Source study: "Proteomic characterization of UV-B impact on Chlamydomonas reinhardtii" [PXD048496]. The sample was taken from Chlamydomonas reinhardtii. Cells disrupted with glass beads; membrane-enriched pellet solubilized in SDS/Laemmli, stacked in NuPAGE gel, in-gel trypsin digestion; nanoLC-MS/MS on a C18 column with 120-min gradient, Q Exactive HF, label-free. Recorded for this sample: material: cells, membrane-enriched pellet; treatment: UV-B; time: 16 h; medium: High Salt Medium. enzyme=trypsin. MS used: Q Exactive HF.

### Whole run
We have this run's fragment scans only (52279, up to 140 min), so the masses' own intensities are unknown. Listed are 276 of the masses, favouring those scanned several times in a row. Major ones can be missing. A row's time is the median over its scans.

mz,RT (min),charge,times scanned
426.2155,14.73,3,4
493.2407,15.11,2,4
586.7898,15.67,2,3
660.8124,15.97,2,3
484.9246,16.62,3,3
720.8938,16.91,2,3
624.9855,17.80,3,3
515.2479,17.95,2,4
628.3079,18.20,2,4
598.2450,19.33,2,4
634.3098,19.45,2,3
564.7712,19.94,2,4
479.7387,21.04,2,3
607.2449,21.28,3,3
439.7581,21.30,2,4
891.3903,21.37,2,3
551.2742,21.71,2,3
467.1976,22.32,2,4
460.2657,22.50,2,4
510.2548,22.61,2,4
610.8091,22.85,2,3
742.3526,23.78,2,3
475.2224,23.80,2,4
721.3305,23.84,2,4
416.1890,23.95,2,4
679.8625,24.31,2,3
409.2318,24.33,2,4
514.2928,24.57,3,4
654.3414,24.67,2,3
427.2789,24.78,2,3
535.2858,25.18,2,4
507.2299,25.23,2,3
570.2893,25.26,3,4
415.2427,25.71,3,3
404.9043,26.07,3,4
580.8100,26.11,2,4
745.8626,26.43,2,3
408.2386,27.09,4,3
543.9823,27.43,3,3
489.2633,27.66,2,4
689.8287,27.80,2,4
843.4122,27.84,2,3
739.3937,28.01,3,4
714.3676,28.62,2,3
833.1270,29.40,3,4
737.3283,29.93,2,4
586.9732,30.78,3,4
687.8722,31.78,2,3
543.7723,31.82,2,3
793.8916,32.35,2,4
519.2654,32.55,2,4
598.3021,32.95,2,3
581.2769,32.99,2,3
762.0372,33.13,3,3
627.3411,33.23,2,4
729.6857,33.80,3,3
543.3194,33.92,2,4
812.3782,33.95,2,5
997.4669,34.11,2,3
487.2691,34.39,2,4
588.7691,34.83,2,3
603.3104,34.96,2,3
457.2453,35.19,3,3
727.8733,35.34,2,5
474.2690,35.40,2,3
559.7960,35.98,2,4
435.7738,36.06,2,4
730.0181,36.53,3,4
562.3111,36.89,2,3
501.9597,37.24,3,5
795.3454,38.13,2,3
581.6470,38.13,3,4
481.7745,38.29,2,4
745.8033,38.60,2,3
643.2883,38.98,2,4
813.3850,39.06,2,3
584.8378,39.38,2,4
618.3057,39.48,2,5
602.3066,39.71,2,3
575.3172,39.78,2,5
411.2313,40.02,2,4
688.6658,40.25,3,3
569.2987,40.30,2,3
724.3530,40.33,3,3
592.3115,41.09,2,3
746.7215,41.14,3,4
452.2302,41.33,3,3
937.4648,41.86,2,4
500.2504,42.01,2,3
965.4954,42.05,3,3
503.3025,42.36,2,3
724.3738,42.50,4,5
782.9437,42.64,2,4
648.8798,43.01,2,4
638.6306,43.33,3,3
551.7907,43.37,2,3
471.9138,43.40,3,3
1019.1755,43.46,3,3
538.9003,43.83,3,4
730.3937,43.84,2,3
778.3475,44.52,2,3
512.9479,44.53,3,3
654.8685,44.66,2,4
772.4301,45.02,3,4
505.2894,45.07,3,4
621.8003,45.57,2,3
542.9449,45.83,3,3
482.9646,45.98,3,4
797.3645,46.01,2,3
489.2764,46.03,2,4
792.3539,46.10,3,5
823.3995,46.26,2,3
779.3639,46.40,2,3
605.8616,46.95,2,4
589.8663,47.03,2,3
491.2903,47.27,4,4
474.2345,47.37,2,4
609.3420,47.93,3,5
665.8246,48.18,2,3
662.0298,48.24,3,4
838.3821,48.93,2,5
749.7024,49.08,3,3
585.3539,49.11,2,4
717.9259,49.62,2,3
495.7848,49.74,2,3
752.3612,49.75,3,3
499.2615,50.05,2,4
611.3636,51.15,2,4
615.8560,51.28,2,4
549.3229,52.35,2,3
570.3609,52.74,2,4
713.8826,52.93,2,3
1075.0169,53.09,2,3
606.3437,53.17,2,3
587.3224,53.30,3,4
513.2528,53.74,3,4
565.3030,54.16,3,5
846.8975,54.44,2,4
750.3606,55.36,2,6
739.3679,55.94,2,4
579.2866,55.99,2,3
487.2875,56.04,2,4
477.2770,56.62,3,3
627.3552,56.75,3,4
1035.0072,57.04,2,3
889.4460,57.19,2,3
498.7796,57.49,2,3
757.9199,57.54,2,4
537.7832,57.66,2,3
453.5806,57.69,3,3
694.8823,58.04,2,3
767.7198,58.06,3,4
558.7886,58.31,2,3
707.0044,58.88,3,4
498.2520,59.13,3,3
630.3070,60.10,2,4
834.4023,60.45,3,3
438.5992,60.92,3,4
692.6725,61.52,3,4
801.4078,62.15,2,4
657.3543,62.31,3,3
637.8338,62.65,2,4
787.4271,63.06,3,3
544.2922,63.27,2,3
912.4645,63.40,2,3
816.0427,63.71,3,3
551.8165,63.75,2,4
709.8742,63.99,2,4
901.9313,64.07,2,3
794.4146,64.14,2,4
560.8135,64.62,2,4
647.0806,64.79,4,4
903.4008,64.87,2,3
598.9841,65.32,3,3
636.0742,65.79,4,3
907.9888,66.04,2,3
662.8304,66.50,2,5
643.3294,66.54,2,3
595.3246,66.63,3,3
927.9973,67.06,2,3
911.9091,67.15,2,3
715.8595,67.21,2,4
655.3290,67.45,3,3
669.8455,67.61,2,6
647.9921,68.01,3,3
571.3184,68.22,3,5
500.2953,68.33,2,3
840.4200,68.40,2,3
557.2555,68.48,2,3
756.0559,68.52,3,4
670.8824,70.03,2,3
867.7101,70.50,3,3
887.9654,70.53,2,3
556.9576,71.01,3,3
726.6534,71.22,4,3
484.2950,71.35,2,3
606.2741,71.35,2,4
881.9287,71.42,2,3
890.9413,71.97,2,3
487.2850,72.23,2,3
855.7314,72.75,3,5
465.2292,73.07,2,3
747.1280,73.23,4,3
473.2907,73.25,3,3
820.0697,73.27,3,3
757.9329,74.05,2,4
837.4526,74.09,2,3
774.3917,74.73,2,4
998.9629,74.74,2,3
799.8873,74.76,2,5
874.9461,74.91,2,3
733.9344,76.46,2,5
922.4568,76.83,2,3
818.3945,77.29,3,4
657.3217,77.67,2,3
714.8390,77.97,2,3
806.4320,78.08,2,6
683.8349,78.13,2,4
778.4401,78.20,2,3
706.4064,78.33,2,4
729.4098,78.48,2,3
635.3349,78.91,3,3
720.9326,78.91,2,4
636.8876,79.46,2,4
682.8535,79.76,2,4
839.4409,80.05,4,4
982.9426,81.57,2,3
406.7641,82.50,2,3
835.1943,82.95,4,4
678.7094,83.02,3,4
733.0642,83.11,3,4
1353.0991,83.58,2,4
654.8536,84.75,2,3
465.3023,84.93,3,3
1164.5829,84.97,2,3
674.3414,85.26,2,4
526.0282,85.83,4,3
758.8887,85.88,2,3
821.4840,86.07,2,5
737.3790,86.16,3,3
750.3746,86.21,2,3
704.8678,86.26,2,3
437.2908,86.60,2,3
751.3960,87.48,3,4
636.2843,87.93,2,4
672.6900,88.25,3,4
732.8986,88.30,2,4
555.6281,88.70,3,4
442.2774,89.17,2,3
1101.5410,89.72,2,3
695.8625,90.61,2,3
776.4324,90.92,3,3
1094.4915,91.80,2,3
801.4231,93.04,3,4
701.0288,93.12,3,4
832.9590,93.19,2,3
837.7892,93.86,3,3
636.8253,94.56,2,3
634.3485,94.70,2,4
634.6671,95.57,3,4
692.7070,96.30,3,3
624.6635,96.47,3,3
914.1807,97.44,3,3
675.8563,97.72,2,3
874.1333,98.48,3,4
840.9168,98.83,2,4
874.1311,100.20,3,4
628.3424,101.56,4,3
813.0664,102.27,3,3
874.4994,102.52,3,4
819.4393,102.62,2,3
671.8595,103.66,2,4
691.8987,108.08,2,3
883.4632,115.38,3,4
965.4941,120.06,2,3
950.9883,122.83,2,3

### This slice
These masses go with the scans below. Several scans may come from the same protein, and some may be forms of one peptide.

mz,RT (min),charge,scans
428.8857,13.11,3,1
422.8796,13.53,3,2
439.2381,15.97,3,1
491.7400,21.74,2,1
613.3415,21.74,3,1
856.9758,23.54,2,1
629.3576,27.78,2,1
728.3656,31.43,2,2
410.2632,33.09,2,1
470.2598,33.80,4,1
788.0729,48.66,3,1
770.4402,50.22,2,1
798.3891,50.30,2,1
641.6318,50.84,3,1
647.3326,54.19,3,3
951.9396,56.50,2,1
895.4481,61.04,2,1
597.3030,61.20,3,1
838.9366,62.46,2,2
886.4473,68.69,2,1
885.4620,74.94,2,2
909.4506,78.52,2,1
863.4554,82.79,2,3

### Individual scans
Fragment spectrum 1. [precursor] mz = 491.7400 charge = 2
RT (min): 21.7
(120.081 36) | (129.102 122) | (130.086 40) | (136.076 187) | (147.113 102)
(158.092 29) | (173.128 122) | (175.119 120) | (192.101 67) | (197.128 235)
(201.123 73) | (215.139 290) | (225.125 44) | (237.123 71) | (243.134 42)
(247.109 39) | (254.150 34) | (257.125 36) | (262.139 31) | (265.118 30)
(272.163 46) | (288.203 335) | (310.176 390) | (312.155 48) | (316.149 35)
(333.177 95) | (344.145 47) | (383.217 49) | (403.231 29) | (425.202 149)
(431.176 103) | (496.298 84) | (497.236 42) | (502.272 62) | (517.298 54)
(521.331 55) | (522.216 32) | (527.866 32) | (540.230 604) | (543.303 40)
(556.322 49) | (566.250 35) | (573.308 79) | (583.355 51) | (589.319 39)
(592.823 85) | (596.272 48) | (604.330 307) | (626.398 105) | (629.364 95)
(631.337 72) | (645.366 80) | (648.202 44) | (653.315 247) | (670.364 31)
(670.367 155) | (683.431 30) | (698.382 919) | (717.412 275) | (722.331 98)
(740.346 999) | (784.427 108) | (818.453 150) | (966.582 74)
Call: EISLDDYK
Confidence: 0.99
Other candidates: none close
Protein: Peroxiredoxin (CHLRE_02g114600v5, A8I2V3)
Peak annotations:
y1: 147.113
y2: 310.176
y3: 425.202
y4: 540.230
y5: 653.315
y6: 740.346
b2: 243.134
y1-H2O: 129.102
y1-NH3: 130.086
y4-H2O: 522.216
y6-H2O: 722.331
b2-H2O: 225.125
b3-H2O: 312.155
a2: 215.139
internal-SLD: 316.149
internal-LDD: 344.145
internal-SLDD: 431.176
imm Y: 136.076

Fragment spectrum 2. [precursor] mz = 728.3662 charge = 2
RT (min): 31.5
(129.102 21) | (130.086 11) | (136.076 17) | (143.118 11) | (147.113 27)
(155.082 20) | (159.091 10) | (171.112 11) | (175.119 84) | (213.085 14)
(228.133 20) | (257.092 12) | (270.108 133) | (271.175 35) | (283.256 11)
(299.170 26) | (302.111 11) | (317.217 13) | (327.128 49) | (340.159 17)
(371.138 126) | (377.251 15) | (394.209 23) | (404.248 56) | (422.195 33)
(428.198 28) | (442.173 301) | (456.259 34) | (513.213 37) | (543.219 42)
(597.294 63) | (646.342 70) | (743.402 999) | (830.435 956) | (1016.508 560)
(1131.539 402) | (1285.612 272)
Call: LGPGDWSPNQSGIK
Confidence: 0.98
Other candidates: none close
Protein: Alpha-amylase (CHLRE_08g362450v5, A0A2K3DGK5)
Peak annotations:
y1: 147.113
y3: 317.217
y4: 404.248
y6: 646.342
y7: 743.402
y8: 830.435
y9: 1016.508
y10: 1131.539
y12: 1285.612
b2: 171.112
y1-H2O: 129.102
y1-NH3: 130.086
a2: 143.118
internal-GP: 155.082
internal-PGD: 270.108
internal-DW: 302.111
internal-GPGD: 327.128
internal-PNQ: 340.159
internal-PGDWS: 543.219
internal-PNQSGI: 597.294
imm W: 159.091

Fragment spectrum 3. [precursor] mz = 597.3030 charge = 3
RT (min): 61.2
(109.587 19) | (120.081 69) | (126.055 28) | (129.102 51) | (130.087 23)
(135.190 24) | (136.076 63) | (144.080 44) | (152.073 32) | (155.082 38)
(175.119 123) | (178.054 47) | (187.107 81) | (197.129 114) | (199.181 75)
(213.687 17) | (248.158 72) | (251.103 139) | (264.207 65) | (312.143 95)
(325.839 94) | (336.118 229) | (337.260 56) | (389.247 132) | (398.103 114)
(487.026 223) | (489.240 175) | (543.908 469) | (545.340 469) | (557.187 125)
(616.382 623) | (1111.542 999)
Call: DYGVLIEDGPDAGVTLR
Confidence: 0.90
Other candidates: none close
Protein: Peroxiredoxin (CHLRE_02g114600v5, A8I2V3)
Peak annotations:
y1: 175.119
y3: 389.247
y5: 545.340
y6: 616.382
b3: 336.118
y11-H2O: 1111.542
a2: 251.103
internal-GP: 155.082
imm Y: 136.076

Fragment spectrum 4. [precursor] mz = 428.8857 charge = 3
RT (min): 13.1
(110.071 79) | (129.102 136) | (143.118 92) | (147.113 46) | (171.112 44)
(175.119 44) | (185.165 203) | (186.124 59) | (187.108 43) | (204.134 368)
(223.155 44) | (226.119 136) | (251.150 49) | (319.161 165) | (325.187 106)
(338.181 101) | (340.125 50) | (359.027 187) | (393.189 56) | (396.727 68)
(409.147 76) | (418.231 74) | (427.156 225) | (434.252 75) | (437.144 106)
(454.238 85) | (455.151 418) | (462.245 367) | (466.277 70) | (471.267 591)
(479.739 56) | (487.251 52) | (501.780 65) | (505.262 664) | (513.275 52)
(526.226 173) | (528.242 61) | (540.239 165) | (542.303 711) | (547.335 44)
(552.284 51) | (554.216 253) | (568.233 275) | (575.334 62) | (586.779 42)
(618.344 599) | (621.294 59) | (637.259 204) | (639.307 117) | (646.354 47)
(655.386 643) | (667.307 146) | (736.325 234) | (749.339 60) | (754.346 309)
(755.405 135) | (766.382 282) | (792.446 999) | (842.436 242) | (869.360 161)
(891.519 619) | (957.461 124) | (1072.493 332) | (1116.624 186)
Call: IVDDSHISVDGK
Confidence: 0.99
Other candidates: none close
Protein: Glyceraldehyde-3-phosphate dehydrogenase A, chloroplastic (GAPA, P50362)
Peak annotations:
y1: 147.113
y2: 204.134
y3: 319.161
y4: 418.231
y5: 505.262
y6: 618.344
y7: 755.405
y8: 842.436
y9: 957.461
y10: 1072.493
b6: 667.307
y1-H2O: 129.102
y2-H2O: 186.124
y2-NH3: 187.108
y5-H2O: 487.251
a2: 185.165
a6: 639.307
internal-SHI: 338.181
internal-DSH: 340.125
internal-DDSH: 455.151
imm H: 110.071

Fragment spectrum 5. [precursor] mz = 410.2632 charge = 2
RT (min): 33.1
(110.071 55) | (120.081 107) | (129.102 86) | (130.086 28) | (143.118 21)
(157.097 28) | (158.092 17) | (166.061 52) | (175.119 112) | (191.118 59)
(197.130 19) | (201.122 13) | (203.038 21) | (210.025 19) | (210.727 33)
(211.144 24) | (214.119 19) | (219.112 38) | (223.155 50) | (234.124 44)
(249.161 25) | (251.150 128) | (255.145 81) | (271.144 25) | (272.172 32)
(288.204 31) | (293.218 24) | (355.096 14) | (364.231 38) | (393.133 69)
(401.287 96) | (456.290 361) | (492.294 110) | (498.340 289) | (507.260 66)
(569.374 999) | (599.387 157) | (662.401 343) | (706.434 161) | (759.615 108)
Call: IHALIPR
Confidence: 0.99
Other candidates: none close
Protein: TFIIS N-terminal domain-containing protein (CHLRE_10g441000v5, A0A2K3DAI6)
Peak annotations:
y1: 175.119
y2: 272.172
y4: 498.340
y5: 569.374
y6: 706.434
b2: 251.150
y1-NH3: 158.092
y2-NH3: 255.145
a2: 223.155
internal-IP: 211.144
imm H: 110.071

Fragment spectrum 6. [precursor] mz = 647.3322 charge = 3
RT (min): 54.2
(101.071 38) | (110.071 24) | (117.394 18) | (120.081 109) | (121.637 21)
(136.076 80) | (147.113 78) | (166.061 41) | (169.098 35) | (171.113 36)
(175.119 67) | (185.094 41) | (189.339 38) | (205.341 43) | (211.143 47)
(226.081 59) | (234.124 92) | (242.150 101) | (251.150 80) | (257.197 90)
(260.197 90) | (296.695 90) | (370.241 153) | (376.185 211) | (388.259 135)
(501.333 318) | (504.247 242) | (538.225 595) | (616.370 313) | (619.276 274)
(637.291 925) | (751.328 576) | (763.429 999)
Call: IHGDDVNQNALFDIQIK
Confidence: 0.99
Other candidates: none close
Protein: Alpha-1,4 glucan phosphorylase (PHOA, Q2VA40)
Peak annotations:
y1: 147.113
y2: 260.197
y3: 388.259
y4: 501.333
y5: 616.370
y6: 763.429
b2: 251.150
b5: 538.225
b6: 637.291
b7: 751.328
b6-H2O: 619.276
internal-IQ: 242.150
internal-LFD: 376.185
internal-FDIQ: 504.247
imm Q: 101.071
imm H: 110.071
imm F: 120.081

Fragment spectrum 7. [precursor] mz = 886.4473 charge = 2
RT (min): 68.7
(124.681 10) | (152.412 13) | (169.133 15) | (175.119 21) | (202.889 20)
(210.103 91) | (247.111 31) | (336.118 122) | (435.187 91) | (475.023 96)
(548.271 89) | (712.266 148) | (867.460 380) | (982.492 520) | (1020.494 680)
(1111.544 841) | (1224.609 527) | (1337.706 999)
Call: DYGVLIEDGPD[Dehydrated]AGVTLR
Confidence: 0.30
Other candidates: DYGVLIEDGPDAGVT[Dehydrated]LR, probability 0.05; something unlisted, probability 0.65
Protein: Peroxiredoxin (CHLRE_02g114600v5, A8I2V3), if the peptide is right
Peak annotations under the best match:
y1: 175.119
y9: 867.460
y10: 982.492
y11: 1111.544
y12: 1224.609
y13: 1337.706
b3: 336.118
b4: 435.187
b5: 548.271

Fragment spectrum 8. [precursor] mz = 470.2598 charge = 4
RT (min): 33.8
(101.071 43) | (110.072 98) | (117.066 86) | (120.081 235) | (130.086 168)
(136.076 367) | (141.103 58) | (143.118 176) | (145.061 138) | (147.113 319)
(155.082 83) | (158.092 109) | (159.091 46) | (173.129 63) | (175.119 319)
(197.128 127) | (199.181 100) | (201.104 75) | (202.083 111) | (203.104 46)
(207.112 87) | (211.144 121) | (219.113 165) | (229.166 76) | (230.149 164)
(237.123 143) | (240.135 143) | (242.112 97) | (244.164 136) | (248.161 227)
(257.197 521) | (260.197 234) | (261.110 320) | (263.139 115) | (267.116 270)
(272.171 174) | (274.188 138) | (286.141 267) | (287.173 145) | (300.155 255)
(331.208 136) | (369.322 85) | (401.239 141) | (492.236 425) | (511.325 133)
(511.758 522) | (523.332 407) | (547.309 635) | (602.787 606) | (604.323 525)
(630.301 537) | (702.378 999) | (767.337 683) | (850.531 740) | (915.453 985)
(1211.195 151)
Call: TKGGLGGC[Carbamidomethyl]KYPLVADLTK
Confidence: 0.90
Other candidates: none close
Protein: Peroxiredoxin (CHLRE_02g114600v5, A8I2V3)
Peak annotations:
y1: 147.113
y2: 248.161
y5: 547.309
b2: 230.149
b3: 287.173
b10^2+: 511.758
y1-NH3: 130.086
y13-H2O^2+: 702.378
internal-VAD: 286.141
internal-ADL: 300.155
imm Y: 136.076

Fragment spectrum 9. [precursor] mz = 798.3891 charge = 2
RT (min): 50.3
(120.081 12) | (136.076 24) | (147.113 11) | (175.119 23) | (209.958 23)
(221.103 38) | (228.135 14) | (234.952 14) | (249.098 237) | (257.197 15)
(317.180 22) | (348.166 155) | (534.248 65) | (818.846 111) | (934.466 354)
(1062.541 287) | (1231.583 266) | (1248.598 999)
Call: [Gln->pyro-Glu]-QHVWQNSWGLTTR
Confidence: 0.90
Other candidates: none close
Protein: proline--tRNA ligase (CHLRE_10g429100v5, A0A2K3D9Q8)
Peak annotations:
y1: 175.119
y8: 934.466
y9: 1062.541
y10: 1248.598
b2: 249.098
b3: 348.166
b4: 534.248
y10-NH3: 1231.583
a2: 221.103

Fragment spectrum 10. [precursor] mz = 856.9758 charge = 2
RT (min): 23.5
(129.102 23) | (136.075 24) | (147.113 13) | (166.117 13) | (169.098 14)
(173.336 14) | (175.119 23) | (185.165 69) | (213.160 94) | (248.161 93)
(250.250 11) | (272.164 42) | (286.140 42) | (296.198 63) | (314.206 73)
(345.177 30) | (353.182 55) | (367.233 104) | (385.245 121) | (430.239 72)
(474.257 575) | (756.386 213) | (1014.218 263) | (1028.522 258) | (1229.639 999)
Call: LVTAVGEVINKDPETK
Confidence: 0.90
Other candidates: none close
Protein: Alpha-1,4 glucan phosphorylase (PHOA, Q2VA40)
Peak annotations:
y1: 147.113
y2: 248.161
y4: 474.257
y11: 1229.639
b2: 213.160
b3: 314.206
b4: 385.245
y1-H2O: 129.102
b3-H2O: 296.198
b4-H2O: 367.233
a2: 185.165
internal-VGE: 286.140

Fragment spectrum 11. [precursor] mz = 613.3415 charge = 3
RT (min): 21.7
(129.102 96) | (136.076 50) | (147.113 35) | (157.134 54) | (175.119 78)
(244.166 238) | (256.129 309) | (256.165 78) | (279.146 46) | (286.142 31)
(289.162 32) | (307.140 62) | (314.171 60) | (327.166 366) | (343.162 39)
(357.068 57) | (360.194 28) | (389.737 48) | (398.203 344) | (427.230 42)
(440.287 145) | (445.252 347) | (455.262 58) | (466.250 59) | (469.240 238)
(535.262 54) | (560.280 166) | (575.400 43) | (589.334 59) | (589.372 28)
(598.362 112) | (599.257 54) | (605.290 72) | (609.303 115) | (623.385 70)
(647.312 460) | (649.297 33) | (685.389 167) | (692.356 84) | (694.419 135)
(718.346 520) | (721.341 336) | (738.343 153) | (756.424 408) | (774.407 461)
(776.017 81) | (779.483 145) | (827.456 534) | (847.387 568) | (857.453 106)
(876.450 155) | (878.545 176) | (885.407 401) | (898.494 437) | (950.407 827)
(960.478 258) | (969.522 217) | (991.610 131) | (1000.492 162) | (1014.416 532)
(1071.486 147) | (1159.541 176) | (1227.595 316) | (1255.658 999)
Call: LAAAGAKPVVLEASDGVGGR
Confidence: 0.99
Other candidates: none close
Protein: Amine oxidase domain-containing protein (CHLRE_12g560900v5, A0A2K3D5G7)
Peak annotations:
y1: 175.119
y3: 289.162
y5: 445.252
y6: 560.280
y7: 647.312
y8: 718.346
y9: 847.387
y10: 960.478
y13: 1255.658
y16^2+: 756.424
y18^2+: 827.456
b3: 256.165
b6: 455.262
b9: 779.483
b10: 878.545
b11: 991.610
a2: 157.134
internal-LEA: 314.171

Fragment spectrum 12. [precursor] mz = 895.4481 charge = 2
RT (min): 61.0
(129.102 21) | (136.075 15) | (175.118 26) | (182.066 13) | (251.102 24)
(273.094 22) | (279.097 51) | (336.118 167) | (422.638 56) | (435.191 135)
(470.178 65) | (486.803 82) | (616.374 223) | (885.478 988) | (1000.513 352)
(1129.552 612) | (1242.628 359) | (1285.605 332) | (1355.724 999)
Same neutral mass as scan 3, in a different charge state and at about the same time. The peaks in common include that scan's b3, y1 and y6.
Call: DYGVLIEDGPDAGVTLR
Confidence: 0.99
Other candidates: none close
Protein: Peroxiredoxin (CHLRE_02g114600v5, A8I2V3)
Peak annotations:
y1: 175.118
y6: 616.374
y9: 885.478
y10: 1000.513
y11: 1129.552
y12: 1242.628
y13: 1355.724
b2: 279.097
b3: 336.118
b4: 435.191
a2: 251.102
imm Y: 136.075

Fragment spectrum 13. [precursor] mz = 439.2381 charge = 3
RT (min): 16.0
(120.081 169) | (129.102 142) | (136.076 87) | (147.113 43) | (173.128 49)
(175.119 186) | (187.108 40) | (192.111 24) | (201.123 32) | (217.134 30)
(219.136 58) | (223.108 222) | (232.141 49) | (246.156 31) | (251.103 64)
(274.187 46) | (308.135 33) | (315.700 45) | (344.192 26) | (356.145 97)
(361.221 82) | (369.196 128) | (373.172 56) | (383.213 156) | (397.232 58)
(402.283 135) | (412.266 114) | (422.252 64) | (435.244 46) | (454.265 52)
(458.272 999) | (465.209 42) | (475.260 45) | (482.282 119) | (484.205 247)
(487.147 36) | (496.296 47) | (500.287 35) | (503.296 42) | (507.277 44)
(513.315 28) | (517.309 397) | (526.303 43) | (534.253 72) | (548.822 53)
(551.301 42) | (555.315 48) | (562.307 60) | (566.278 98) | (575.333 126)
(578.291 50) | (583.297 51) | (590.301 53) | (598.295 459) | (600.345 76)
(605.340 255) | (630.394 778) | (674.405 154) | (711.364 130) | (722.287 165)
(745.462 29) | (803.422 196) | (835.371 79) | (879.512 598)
Call: KVPEEQFPSVR
Confidence: 0.99
Other candidates: none close
Protein: Alpha-amylase (CHLRE_08g362450v5, A0A2K3DGK5)
Peak annotations:
y1: 175.119
y2: 274.187
y3: 361.221
y4: 458.272
y5: 605.340
b4: 454.265
b6: 711.364
y3-NH3: 344.192
b5-NH3: 566.278
internal-PEE: 356.145
internal-PEEQ: 484.205
imm F: 120.081

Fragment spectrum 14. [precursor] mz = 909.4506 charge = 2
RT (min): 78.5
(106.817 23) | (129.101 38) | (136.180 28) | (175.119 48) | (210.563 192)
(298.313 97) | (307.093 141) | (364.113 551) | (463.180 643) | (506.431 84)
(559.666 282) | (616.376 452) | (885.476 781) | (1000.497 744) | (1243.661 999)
Call: [Formyl]-DYGVLIEDGPDAGVTLR
Confidence: 0.40
Other candidates: something unlisted, probability 0.60
Protein: Peroxiredoxin (CHLRE_02g114600v5, A8I2V3), if the peptide is right
Peak annotations:
y1: 175.119
y6: 616.376
y9: 885.476
y10: 1000.497
b2: 307.093
b3: 364.113
b4: 463.180

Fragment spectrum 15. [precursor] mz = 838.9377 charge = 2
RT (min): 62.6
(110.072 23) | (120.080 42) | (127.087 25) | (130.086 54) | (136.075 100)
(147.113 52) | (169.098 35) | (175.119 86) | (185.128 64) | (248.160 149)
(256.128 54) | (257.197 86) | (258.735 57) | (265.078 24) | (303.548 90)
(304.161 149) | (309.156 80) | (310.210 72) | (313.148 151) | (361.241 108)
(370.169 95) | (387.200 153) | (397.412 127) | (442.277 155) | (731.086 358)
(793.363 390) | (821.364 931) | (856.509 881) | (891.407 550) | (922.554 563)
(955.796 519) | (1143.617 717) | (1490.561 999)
Call: [Formyl]-GGLGGC[Carbamidomethyl]KYPLVADLTK
Confidence: 0.35
Other candidates: something unlisted, probability 0.65
Protein: Peroxiredoxin (CHLRE_02g114600v5, A8I2V3), if the peptide is right
Peak annotations:
y1: 147.113
y2: 248.160
y3: 361.241
y8: 856.509
b3: 256.128
b4: 313.148
b5: 370.169
b8: 821.364
y1-NH3: 130.086
a8: 793.363
internal-PLV: 310.210
imm Y: 136.075

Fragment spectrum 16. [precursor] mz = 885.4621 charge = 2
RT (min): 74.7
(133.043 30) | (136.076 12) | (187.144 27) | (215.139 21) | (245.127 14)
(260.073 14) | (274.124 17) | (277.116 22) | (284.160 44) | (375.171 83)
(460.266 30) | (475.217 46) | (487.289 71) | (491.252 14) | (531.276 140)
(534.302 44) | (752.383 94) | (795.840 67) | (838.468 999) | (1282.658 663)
Call: TLC[Carbamidomethyl]LPFEAPPLPEGTK
Confidence: 0.90
Other candidates: none close
Protein: proline--tRNA ligase (CHLRE_10g429100v5, A0A2K3D9Q8)
Peak annotations:
y5: 531.276
y8: 838.468
y12: 1282.658
b2: 215.139
b3: 375.171
a2: 187.144
internal-PF: 245.127
internal-LC[Carbamidomethyl]: 274.124
internal-FE: 277.116
imm C(cam): 133.043

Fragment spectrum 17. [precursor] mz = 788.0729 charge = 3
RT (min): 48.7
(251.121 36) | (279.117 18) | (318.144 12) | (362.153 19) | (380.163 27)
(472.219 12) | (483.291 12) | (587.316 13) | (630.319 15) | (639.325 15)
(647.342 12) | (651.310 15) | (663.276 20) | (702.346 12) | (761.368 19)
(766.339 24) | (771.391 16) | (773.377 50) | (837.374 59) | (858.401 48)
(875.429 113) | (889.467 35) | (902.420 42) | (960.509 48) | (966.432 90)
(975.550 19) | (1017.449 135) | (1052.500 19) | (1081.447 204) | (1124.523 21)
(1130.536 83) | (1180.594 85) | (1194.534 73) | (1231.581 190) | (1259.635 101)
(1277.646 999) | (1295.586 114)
Call: VIAQAYDNPIPGYATPTTSNLR
Confidence: 0.90
Other candidates: none close
Protein: Alpha-1,4 glucan phosphorylase (PHOA, Q2VA40)
Peak annotations:
y8: 889.467
y9: 960.509
y11: 1180.594
y12: 1277.646
y12^2+: 639.325
b5: 483.291
b8: 875.429
y7-NH3: 771.391
y12-H2O: 1259.635
y12-H2O^2+: 630.319
b8-NH3: 858.401
internal-PGY: 318.144
Probably mixed in: MFTLDEADEM[Oxidation]LSR (2+), giving b2 279.117, b3 380.163, y5 651.310, y6 766.339, y7 837.374, y9 1081.447, y10 1194.534

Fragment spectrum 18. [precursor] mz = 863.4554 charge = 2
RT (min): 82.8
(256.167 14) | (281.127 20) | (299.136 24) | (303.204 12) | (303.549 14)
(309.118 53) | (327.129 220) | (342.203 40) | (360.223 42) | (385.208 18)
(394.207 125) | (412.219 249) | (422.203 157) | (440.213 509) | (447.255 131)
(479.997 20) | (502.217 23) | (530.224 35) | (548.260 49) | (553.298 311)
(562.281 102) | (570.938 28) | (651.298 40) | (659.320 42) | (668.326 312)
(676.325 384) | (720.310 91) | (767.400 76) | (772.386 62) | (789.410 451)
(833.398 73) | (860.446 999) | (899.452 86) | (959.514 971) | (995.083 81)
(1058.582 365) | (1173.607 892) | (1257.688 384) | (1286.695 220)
Call: [Gln->pyro-Glu]-QNTLLDVVAINDSGGVK
Confidence: 0.99
Other candidates: none close
Protein: Glyceraldehyde-3-phosphate dehydrogenase A, chloroplastic (GAPA, P50362)
Peak annotations:
y3: 303.204
y4: 360.223
y5: 447.255
y6: 562.281
y7: 676.325
y8: 789.410
y9: 860.446
y10: 959.514
y11: 1058.582
y12: 1173.607
y13: 1286.695
b3: 327.129
b4: 440.213
b5: 553.298
b6: 668.326
b7: 767.400
y8-NH3: 772.386
b3-H2O: 309.118
b4-H2O: 422.203
b6-NH3: 651.298
a3: 299.136
a4: 412.219
internal-LLD: 342.203
internal-DVVA: 385.208

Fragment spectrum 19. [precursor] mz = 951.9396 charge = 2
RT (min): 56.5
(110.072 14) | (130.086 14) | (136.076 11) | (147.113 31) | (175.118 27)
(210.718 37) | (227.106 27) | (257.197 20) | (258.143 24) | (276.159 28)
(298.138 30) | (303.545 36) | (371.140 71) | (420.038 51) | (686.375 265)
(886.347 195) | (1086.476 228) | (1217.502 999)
Call: C[Carbamidomethyl]LN[Ammonia-loss]YTNHTVMPEALEK
Confidence: 0.35
Other candidates: C[Carbamidomethyl]LNYTN[Ammonia-loss]HTVMPEALEK, probability 0.05; something unlisted, probability 0.60
Protein: Alpha-1,4 glucan phosphorylase (PHOA, Q2VA40), if the peptide is right
Peak annotations under the best match:
y1: 147.113
y2: 276.159
y6: 686.375
b3: 371.140
b7: 886.347
b9: 1086.476
b10: 1217.502
y1-NH3: 130.086
y2-H2O: 258.143
internal-PE: 227.106
imm H: 110.072
imm Y: 136.076

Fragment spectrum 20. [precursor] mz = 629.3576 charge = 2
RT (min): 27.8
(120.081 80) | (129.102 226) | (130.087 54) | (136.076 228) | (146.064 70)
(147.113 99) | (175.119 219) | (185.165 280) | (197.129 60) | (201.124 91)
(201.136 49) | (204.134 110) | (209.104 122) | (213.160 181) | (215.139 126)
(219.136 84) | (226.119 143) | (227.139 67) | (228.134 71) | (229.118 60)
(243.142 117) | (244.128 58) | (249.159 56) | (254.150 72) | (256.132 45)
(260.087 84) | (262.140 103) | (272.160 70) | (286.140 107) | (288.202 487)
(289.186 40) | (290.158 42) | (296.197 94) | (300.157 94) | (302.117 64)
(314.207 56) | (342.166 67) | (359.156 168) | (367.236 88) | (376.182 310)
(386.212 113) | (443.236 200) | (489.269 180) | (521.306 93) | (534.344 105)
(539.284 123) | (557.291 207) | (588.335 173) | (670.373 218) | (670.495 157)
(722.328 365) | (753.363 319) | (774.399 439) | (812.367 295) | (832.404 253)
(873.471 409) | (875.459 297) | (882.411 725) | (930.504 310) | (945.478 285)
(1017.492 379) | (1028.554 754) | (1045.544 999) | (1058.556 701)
Against scan 10, the neutral mass is about 455.24 Da lighter. The peaks in common include that scan's b2 and b3. Moved by the same mass: that scan's y11 to 774.399 (y7 here).
Call: LVTAVGEVINKD
Confidence: 0.99
Other candidates: none close
Protein: Alpha-1,4 glucan phosphorylase (PHOA, Q2VA40)
Peak annotations:
y2: 262.140
y3: 376.182
y4: 489.269
y5: 588.335
y7: 774.399
y8: 873.471
y10: 1045.544
b2: 213.160
b3: 314.207
b7: 670.373
y2-H2O: 244.128
y3-NH3: 359.156
b3-H2O: 296.197
b4-H2O: 367.236
a2: 185.165
internal-AVG: 228.134
internal-VTA-H2O: 254.150
internal-VTA: 272.160
internal-VGE: 286.140

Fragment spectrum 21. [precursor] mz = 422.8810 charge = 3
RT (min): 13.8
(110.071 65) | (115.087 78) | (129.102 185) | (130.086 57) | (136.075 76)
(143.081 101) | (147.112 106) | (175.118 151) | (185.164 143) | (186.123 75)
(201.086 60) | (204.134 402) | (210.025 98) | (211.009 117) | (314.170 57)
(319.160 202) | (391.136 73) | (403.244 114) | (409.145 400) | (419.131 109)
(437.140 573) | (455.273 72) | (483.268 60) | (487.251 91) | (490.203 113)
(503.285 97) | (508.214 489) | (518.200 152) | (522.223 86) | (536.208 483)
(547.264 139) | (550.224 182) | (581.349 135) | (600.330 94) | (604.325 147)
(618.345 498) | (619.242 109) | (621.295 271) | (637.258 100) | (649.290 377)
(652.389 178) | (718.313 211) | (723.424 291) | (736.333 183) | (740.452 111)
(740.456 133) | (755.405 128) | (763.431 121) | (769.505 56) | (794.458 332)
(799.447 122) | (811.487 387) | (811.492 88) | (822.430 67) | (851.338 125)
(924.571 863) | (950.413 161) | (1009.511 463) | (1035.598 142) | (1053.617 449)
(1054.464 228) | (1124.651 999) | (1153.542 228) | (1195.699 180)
Call: IVD[Dehydrated]DSHISVDGK
Confidence: 0.40
Other candidates: IVDD[Dehydrated]SHISVDGK, probability 0.40; IVDDS[Dehydrated]HISVDGK, probability 0.10
Protein: Glyceraldehyde-3-phosphate dehydrogenase A, chloroplastic (GAPA, P50362)
Peak annotations under the best match:
y1: 147.112
y2: 204.134
y3: 319.160
y6: 618.345
y7: 755.405
y10: 1054.464
y11: 1153.542
b6: 649.290
y1-H2O: 129.102
y1-NH3: 130.086
y2-H2O: 186.123
y5-H2O: 487.251
y6-H2O: 600.330
a2: 185.164
a6: 621.295
imm H: 110.071

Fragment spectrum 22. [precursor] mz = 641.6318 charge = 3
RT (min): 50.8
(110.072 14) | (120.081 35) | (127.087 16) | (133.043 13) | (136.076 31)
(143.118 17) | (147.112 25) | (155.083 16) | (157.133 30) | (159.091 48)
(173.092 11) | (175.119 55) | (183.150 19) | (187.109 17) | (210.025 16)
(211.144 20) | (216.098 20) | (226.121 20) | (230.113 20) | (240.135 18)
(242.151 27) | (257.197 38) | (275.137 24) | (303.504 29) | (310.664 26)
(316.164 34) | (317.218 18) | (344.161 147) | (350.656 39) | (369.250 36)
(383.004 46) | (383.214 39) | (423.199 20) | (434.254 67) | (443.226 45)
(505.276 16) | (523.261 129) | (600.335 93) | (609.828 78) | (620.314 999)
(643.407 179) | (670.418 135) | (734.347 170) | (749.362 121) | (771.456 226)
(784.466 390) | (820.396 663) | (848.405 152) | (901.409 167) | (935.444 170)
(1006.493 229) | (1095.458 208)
Call: LAWDASAIC[Carbamidomethyl]SNNPSFGGR
Confidence: 0.90
Other candidates: none close
Protein: Alpha-amylase (CHLRE_08g362450v5, A0A2K3DGK5)
Peak annotations:
y1: 175.119
y5: 523.261
y6: 620.314
y6^2+: 310.664
y7: 734.347
y8: 848.405
y9: 935.444
y10: 1095.458
a2: 157.133
internal-ASA: 230.113
imm F: 120.081
imm C(cam): 133.043
imm W: 159.091

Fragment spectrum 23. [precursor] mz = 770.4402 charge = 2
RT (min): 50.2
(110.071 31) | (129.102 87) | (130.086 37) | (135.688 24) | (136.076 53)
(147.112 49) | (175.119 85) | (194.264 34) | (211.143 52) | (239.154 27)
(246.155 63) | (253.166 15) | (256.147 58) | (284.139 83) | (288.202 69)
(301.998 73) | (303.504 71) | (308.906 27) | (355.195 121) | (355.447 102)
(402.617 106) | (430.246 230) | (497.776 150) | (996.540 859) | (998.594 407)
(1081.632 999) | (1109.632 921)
Call: not identified

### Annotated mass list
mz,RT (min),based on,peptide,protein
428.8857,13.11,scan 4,IVDDSHISVDGK,GAPA
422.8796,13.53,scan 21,IVD[Dehydrated]DSHISVDGK (site uncertain),GAPA
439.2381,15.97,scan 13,KVPEEQFPSVR,Alpha-amylase (A0A2K3DGK5)
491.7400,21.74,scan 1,EISLDDYK,Peroxiredoxin (A8I2V3)
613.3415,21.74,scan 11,LAAAGAKPVVLEASDGVGGR,Amine oxidase domain-containing protein (A0A2K3D5G7)
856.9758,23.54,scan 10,LVTAVGEVINKDPETK,PHOA
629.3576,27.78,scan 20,LVTAVGEVINKD,PHOA
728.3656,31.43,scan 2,LGPGDWSPNQSGIK,Alpha-amylase (A0A2K3DGK5)
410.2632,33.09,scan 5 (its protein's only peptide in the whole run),IHALIPR,TFIIS N-terminal domain-containing protein (A0A2K3DAI6) (rests on one peptide)
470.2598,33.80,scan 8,TKGGLGGC[Carbamidomethyl]KYPLVADLTK,Peroxiredoxin (A8I2V3)
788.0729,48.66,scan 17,VIAQAYDNPIPGYATPTTSNLR,PHOA
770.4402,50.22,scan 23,unknown,-
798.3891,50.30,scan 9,[Gln->pyro-Glu]-QHVWQNSWGLTTR,proline--tRNA ligase (A0A2K3D9Q8)
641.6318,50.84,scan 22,LAWDASAIC[Carbamidomethyl]SNNPSFGGR,Alpha-amylase (A0A2K3DGK5)
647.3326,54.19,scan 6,IHGDDVNQNALFDIQIK,PHOA
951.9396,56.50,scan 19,C[Carbamidomethyl]LN[Ammonia-loss]YTNHTVMPEALEK (only a guess),"PHOA, if the peptide is right"
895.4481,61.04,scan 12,DYGVLIEDGPDAGVTLR,Peroxiredoxin (A8I2V3)
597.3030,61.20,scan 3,DYGVLIEDGPDAGVTLR,Peroxiredoxin (A8I2V3)
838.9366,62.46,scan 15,[Formyl]-GGLGGC[Carbamidomethyl]KYPLVADLTK (only a guess),"Peroxiredoxin (A8I2V3), if the peptide is right"
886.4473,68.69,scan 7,DYGVLIEDGPD[Dehydrated]AGVTLR (only a guess),"Peroxiredoxin (A8I2V3), if the peptide is right"
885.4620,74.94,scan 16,TLC[Carbamidomethyl]LPFEAPPLPEGTK,proline--tRNA ligase (A0A2K3D9Q8)
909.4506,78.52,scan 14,[Formyl]-DYGVLIEDGPDAGVTLR (only a guess),"Peroxiredoxin (A8I2V3), if the peptide is right"
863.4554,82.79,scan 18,[Gln->pyro-Glu]-QNTLLDVVAINDSGGVK,GAPA

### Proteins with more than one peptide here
- Scans 1, 3, 8 and 12: 3 peptides of Peroxiredoxin (CHLRE_02g114600v5, A8I2V3). These scans cover residues 24-31, 89-106 and 111-127 of its 198 residues. Scans 7, 14 and 15 may belong here too.
- Scans 2, 13 and 22: 3 peptides of Alpha-amylase (CHLRE_08g362450v5, A0A2K3DGK5). These scans cover residues 150-160, 414-431 and 671-684 of its 706 residues.
- Scans 4, 18 and 21: 2 peptides of Glyceraldehyde-3-phosphate dehydrogenase A, chloroplastic (GAPA, P50362). These scans cover residues 60-76 and 97-108 of its 374 residues.
- Scans 6, 10, 17 and 20: 4 peptides of Alpha-1,4 glucan phosphorylase (PHOA, Q2VA40). These scans cover residues 254-275, 588-604 and 662-677 of its 872 residues. Scan 19 may belong here too.
- Scans 9 and 16: 2 peptides of proline--tRNA ligase (CHLRE_10g429100v5, A0A2K3D9Q8). These scans cover residues 309-321 and 513-528 of its 546 residues.